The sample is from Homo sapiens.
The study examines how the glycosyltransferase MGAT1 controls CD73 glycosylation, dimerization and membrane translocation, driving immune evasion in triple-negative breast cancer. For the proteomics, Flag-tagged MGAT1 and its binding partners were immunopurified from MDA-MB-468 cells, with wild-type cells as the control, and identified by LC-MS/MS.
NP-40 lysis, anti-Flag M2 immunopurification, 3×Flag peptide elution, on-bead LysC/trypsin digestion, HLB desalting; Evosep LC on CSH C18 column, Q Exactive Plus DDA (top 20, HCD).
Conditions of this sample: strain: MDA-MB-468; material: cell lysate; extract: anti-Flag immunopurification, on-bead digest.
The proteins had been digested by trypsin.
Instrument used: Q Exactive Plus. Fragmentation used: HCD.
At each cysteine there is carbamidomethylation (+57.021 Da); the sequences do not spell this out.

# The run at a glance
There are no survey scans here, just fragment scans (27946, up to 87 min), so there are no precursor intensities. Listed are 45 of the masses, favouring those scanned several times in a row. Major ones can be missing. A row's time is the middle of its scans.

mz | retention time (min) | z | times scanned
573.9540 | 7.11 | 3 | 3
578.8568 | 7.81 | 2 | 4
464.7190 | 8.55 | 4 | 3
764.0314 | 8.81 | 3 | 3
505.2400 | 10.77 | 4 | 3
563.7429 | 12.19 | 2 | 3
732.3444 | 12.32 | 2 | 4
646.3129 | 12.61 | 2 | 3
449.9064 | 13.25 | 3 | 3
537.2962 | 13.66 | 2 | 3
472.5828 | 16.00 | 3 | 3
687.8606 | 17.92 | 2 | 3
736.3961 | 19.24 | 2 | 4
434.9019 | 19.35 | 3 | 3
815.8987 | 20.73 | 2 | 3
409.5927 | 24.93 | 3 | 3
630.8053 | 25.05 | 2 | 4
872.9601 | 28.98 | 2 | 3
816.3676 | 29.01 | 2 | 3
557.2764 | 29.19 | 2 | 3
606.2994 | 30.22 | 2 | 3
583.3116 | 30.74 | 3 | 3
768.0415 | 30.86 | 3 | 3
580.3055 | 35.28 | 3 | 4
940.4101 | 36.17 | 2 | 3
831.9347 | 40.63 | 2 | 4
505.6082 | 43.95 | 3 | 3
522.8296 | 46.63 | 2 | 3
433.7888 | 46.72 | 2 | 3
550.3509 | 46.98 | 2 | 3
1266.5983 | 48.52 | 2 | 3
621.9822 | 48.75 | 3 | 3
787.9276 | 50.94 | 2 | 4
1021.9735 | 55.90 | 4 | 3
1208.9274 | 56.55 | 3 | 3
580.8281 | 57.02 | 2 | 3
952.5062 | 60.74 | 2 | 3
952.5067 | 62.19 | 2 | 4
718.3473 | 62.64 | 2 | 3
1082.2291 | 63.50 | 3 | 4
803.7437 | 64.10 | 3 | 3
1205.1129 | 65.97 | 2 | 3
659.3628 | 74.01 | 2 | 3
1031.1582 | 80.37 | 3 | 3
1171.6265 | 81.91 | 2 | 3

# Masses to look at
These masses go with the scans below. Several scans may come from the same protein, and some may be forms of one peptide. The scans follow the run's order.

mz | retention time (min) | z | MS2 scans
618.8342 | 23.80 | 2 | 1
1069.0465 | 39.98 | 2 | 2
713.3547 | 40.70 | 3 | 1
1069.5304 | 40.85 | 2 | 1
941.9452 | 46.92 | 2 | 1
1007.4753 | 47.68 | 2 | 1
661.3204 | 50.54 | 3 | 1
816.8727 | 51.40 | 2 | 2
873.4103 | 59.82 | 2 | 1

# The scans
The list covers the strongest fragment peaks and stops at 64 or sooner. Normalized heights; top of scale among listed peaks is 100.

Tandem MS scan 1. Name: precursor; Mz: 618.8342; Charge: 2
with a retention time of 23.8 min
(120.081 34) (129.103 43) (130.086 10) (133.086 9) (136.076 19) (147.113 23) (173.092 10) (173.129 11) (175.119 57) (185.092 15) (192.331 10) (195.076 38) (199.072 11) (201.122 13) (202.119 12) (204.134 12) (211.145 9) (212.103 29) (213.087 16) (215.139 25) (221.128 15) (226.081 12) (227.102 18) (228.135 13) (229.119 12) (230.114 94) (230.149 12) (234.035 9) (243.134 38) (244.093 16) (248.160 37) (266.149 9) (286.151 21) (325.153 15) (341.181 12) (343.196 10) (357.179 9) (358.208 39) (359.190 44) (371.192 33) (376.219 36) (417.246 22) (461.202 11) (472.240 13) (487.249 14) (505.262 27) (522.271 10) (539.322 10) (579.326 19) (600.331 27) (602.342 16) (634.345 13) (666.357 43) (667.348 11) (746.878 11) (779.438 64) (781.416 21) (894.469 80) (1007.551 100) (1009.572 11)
Peak annotations: y(1) (175.119); y(4) (579.326); y(5) (666.357); y(6) (779.438); y(7) (894.469); y(8) (1007.551); b(2) (230.114); b(3) (343.196); y(2)-NH3 (286.151); b(2)-H2O (212.103); b(2)-NH3 (213.087); a(2) (202.119); QLD internal (357.179); immonium Y (136.076)
Putative peptide: TQLDLSYLQR, probability 99%

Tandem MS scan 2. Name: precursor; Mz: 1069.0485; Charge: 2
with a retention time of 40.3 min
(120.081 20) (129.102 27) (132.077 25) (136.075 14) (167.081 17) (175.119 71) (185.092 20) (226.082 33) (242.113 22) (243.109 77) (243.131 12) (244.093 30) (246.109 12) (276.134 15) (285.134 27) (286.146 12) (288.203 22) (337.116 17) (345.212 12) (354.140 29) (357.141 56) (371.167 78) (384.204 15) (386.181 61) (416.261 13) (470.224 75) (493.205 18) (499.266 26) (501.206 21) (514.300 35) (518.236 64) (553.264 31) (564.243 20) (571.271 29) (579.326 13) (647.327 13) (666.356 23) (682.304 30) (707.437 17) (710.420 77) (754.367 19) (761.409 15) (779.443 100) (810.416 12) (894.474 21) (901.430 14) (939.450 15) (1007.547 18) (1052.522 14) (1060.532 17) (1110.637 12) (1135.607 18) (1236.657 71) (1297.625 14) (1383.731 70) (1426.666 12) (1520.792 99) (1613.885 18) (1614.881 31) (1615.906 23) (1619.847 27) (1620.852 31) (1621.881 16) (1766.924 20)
Compared with scan 1, the neutral mass is about 900.43 Da heavier. Shared peaks include that scan's y(1), y(4), y(5), y(6), y(7) and y(8).
Peak annotations: y(1) (175.119); y(3) (416.261); y(4) (579.326); y(5) (666.356); y(6) (779.443); y(7) (894.474); y(8) (1007.547); y(9) (1135.607); y(10) (1236.657); y(11) (1383.731); y(12) (1520.792); y(13) (1619.847); y(14) (1766.924); b(2) (243.109); b(3) (371.167); b(4) (518.236); b(6) (754.367); b(7) (901.430); y(2)-NH3 (286.146); b(2)-NH3 (226.082); b(3)-NH3 (354.140); b(4)-NH3 (501.206); precursor-NH3²⁺ (1060.532); QF internal (276.134); HF internal (285.134); FVH internal (384.204); HFT internal (386.181); immonium F (120.081); immonium Y (136.075); y(13) iso1 (1620.852)
Putative peptide: NQQFVHFTQLDLSYLQR, probability 99%

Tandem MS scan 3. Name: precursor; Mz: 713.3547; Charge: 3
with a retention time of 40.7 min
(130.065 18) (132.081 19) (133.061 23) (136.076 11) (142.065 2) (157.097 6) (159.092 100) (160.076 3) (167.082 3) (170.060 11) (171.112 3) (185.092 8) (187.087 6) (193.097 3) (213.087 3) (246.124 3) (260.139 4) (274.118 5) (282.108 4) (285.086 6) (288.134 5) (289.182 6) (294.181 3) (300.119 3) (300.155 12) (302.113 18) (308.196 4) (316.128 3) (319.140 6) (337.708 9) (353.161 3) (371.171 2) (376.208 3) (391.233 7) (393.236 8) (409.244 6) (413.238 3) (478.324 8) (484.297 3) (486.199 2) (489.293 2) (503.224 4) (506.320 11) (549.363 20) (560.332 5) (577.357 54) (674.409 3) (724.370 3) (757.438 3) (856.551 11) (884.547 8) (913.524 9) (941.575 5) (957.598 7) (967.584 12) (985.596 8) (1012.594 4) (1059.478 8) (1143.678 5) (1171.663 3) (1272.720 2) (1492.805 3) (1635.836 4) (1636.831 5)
Peak annotations: y(1) (133.061); y(2) (319.140); y(4) (503.224); b(3) (393.236); b(4) (506.320); b(5) (577.357); b(5)²⁺ (289.182); b(6) (674.409); b(6)²⁺ (337.708); b(8) (884.547); b(9) (985.596); b(10) (1171.663); b(14) (1635.836); y(2)-NH3 (302.113); y(4)-NH3 (486.199); b(3)-NH3 (376.208); b(4)-NH3 (489.293); b(5)-NH3 (560.332); b(9)-H2O (967.584); b(9)-H2O²⁺ (484.297); a(4) (478.324); a(5) (549.363); a(8) (856.551); a(9) (957.598); a(10) (1143.678); PS-CO internal (157.097); PS-H2O internal (167.082); PS internal (185.092); DP internal (213.087); SW-CO internal (246.124); TW-CO internal (260.139); SW internal (274.118); DPS-H2O internal (282.108); TW internal (288.134); DPS internal (300.119); PPL internal (308.196); WE internal (316.128); PSW-H2O internal (353.161); PSW internal (371.171); PPLT internal (409.244); PPLTWE internal (724.370); immonium Y (136.076); immonium W (159.092); b(14) iso1 (1636.831)
Putative peptide: RVHLAPPLTWEGYDPSWN, probability 99%
Looks chimeric with: IGELVGVLVNHFK (2+), giving b(2) (171.112); y(2) (294.181); b(3) (300.155); b(4) (413.238); y(6) (757.438); y(8) (913.524); y(9) (1012.594)

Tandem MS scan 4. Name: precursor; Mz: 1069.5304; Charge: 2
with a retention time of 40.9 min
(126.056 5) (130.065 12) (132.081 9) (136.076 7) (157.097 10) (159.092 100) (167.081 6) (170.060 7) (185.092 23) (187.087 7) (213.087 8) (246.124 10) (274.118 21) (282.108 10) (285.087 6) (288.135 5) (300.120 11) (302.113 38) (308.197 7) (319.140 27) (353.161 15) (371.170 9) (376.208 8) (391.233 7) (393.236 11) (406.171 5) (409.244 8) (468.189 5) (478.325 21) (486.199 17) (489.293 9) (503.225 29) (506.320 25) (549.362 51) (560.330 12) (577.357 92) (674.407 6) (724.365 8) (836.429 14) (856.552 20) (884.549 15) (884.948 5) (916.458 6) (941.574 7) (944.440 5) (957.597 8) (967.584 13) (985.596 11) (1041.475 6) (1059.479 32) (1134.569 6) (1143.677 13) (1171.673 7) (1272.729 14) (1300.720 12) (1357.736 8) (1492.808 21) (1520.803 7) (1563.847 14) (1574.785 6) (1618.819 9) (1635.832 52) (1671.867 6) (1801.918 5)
The same neutral mass as scan 3, in a different charge state and at about the same time. The peaks in common include that scan's b(5), b(6), b(8), b(9), b(10), b(14), y(2) and y(4).
Peak annotations: y(2) (319.140); y(3) (406.171); y(4) (503.225); b(3) (393.236); b(4) (506.320); b(5) (577.357); b(6) (674.407); b(8) (884.549); b(9) (985.596); b(10) (1171.673); b(11) (1300.720); b(12) (1357.736); b(13) (1520.803); b(14) (1635.832); y(2)-NH3 (302.113); y(4)-NH3 (486.199); b(3)-NH3 (376.208); b(4)-NH3 (489.293); b(5)-NH3 (560.330); b(9)-H2O (967.584); b(16)-H2O (1801.918); a(4) (478.325); a(5) (549.362); a(8) (856.552); a(9) (957.597); a(10) (1143.677); a(11) (1272.729); a(13) (1492.808); PS-CO internal (157.097); PS-H2O internal (167.081); PS internal (185.092); DP internal (213.087); SW-CO internal (246.124); SW internal (274.118); DPS-H2O internal (282.108); TW internal (288.135); DPS internal (300.120); PPL internal (308.197); PSW-H2O internal (353.161); PSW internal (371.170); PPLT internal (409.244); PPLTWE internal (724.365); immonium Y (136.076); immonium W (159.092)
Putative peptide: RVHLAPPLTWEGYDPSWN, probability 99%

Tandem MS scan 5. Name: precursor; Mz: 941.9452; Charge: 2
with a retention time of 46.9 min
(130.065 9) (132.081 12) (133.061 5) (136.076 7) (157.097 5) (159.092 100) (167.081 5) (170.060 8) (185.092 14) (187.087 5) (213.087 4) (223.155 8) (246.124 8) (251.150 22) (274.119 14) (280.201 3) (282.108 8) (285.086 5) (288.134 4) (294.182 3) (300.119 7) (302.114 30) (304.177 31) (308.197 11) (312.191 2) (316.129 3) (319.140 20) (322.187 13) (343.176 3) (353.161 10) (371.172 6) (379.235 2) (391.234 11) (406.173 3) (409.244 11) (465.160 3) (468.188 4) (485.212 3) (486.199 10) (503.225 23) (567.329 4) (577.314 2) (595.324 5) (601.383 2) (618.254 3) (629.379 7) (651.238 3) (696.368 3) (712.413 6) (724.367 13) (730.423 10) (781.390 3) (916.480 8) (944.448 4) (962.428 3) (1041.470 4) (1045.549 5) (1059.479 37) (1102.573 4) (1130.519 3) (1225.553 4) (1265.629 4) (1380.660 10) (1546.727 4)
Compared with scan 3, this peptide measures about 255.17 Da lighter. The peaks in common include that scan's y(1), y(2) and y(4). Moved by the same mass: that scan's b(4) to 251.150 (b(2) here), b(5) to 322.187 (b(3) here), b(8) to 629.379 (b(6) here), b(9) to 730.423 (b(7) here), b(14) to 1380.660 (b(12) here).
Peak annotations: y(1) (133.061); y(2) (319.140); y(3) (406.173); y(4) (503.225); y(5) (618.254); b(2) (251.150); b(3) (322.187); b(6) (629.379); b(7) (730.423); b(9) (1045.549); b(10) (1102.573); b(11) (1265.629); b(12) (1380.660); y(2)-NH3 (302.114); y(4)-H2O (485.212); y(4)-NH3 (486.199); b(3)-H2O (304.177); b(7)-H2O (712.413); b(14)-H2O (1546.727); a(2) (223.155); a(6) (601.383); PS-CO internal (157.097); PS-H2O internal (167.081); PS internal (185.092); DP internal (213.087); SW-CO internal (246.124); SW internal (274.119); DPS-H2O internal (282.108); TW internal (288.134); PLT-H2O internal (294.182); DPS internal (300.119); PPL internal (308.197); PLT internal (312.191); WE internal (316.129); PSW-H2O internal (353.161); PSW internal (371.172); LAPP internal (379.235); PPLT internal (409.244); EGYD internal (465.160); PPLTW internal (595.324); PPLTWE internal (724.367); immonium Y (136.076); immonium W (159.092)
Putative peptide: HLAPPLTWEGYDPSWN, probability 99%

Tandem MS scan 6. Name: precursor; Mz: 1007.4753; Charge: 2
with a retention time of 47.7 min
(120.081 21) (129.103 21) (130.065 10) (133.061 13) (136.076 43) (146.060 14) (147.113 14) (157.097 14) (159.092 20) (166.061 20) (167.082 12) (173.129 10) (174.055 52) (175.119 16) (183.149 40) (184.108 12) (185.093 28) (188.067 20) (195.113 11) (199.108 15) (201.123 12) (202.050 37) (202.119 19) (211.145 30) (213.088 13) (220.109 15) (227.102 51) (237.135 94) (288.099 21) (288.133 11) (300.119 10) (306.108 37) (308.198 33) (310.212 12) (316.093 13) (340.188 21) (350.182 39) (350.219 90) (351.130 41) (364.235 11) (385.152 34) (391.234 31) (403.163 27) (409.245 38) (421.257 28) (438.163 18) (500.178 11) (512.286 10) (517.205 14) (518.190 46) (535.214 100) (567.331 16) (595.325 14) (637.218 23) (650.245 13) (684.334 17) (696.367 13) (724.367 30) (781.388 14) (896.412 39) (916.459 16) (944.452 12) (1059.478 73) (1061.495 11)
Peak annotations: y(1) (133.061); y(2) (351.130); y(3) (438.163); y(4) (535.214); y(5) (650.245); b(2) (237.135); b(3) (350.219); b(4) (421.257); y(4)-H2O (517.205); y(4)-NH3 (518.190); DPS internal (300.119); PPL internal (308.198); PSW(diox)-H2O internal (385.152); PSW(diox) internal (403.163); PPLT internal (409.245); PPLTW internal (595.325); PLTWEG internal (684.334); PPLTWE internal (724.367); immonium Y (136.076); immonium W (159.092)
Putative peptide: VHLAPPLTWEGYDPSW(diox)N, probability 90%

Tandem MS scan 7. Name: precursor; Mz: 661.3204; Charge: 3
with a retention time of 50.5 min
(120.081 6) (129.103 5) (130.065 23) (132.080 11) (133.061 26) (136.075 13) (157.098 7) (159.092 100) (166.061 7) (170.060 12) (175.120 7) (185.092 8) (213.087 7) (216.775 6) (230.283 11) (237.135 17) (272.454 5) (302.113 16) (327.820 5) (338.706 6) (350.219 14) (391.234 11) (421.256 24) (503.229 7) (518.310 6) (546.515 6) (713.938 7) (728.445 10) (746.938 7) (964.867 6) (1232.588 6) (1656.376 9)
Relative to scan 6, the neutral mass is about 32.00 Da lighter. Shared peaks include scan 6's b(2), b(3), b(4) and y(1). Shifted by that mass: scan 6's y(4) to 503.229.
Peak annotations: y(1) (133.061); y(4) (503.229); b(2) (237.135); b(3) (350.219); b(4) (421.256); b(5) (518.310); b(7) (728.445); y(2)-NH3 (302.113); PS-CO internal (157.098); PS internal (185.092); DP internal (213.087); immonium Y (136.075); immonium W (159.092)
Putative peptide: VHLAPPLTWEGYDPSWN, probability 90%

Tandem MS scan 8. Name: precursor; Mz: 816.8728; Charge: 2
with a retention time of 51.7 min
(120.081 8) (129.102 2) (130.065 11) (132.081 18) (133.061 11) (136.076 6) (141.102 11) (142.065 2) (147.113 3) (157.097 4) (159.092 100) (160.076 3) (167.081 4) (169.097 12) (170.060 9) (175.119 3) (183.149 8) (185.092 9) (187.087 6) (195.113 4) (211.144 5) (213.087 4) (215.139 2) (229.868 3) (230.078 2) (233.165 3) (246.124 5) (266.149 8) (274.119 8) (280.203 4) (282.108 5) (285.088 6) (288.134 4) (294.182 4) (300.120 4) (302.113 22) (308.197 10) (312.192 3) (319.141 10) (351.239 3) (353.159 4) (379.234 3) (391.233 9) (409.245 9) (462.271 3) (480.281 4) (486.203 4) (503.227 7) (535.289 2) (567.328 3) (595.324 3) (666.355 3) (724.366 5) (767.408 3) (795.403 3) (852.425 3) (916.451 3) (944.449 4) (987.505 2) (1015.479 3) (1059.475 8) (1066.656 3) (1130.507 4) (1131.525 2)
Compared with scan 5, the neutral mass is about 250.14 Da lighter. Recurring here: that scan's y(1), y(2) and y(4). Moved by the same mass: scan 5's b(6) to 379.234 (b(4) here), b(7) to 480.281 (b(5) here), b(9) to 795.403 (b(7) here), b(10) to 852.425 (b(8) here), b(11) to 1015.479 (b(9) here).
Peak annotations: y(1) (133.061); y(2) (319.141); y(4) (503.227); b(2) (169.097); b(3) (266.149); b(4) (379.234); b(5) (480.281); b(6) (666.355); b(7) (795.403); b(8) (852.425); b(9) (1015.479); b(10) (1130.507); y(2)-NH3 (302.113); y(4)-NH3 (486.203); b(5)-H2O (462.271); a(2) (141.102); a(4) (351.239); a(7) (767.408); PS-CO internal (157.097); PS-H2O internal (167.081); PL-CO internal (183.149); PS internal (185.092); PP internal (195.113); PL internal (211.144); DP internal (213.087); LT internal (215.139); SW-CO internal (246.124); SW internal (274.119); DPS-H2O internal (282.108); TW internal (288.134); PLT-H2O internal (294.182); DPS internal (300.120); PPL internal (308.197); PLT internal (312.192); PPLT internal (409.245); PPLTW internal (595.324); PPLTWE internal (724.366); immonium Y (136.076); immonium W (159.092)
Putative peptide: APPLTWEGYDPSWN, probability 99%

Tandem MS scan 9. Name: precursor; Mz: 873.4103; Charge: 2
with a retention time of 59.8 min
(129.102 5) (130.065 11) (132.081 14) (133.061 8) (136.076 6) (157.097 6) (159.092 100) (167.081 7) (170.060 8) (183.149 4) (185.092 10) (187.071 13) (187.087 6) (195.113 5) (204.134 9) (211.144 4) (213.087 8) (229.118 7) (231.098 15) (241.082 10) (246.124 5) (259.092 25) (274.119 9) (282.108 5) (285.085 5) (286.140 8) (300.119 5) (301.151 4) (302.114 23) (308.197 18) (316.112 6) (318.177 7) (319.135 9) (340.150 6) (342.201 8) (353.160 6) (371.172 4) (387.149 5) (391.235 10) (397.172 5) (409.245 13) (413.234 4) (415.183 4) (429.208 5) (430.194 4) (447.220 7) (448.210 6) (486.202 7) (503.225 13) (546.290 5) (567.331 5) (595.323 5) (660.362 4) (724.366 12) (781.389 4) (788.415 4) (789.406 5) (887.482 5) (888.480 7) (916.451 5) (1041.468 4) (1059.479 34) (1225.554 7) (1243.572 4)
Compared with scan 8, this peptide measures about 113.08 Da heavier. The peaks in common include that scan's y(1), y(2) and y(4).
Peak annotations: y(1) (133.061); y(2) (319.135); y(4) (503.225); y(2)-NH3 (302.114); y(4)-NH3 (486.202); DPS-H2O internal (282.108); DPS internal (300.119); PPL internal (308.197); PSW-H2O internal (353.160); PSW internal (371.172); PPLT internal (409.245); PPLTW internal (595.323); PPLTWE internal (724.366); immonium Y (136.076); immonium W (159.092)
Putative peptide: LAPPLTWEGYDPSWN, probability 60%; or another sequence or form, probability 40%

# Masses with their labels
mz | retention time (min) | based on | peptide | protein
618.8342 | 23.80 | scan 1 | TQLDLSYLQR | MGAT1
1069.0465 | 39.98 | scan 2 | NQQFVHFTQLDLSYLQR | MGAT1
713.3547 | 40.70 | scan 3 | RVHLAPPLTWEGYDPSWN | MGAT1
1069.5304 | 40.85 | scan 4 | RVHLAPPLTWEGYDPSWN | MGAT1
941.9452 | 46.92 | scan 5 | HLAPPLTWEGYDPSWN | MGAT1
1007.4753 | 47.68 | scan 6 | VHLAPPLTWEGYDPSW(diox)N | MGAT1
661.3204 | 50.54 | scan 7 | VHLAPPLTWEGYDPSWN | MGAT1
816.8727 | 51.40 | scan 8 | APPLTWEGYDPSWN | MGAT1
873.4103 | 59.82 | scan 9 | LAPPLTWEGYDPSWN (uncertain) | MGAT1, if the peptide is right

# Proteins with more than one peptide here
- Scans 1, 2, 3, 4, 5, 6, 7 and 8: 6 peptides of Alpha-1,3-mannosyl-glycoprotein 2-beta-N-acetylglucosaminyltransferase (MGAT1, P26572). These scans cover residues 335-351 and 428-445 of its 445 residues. Scan 9 may belong here too.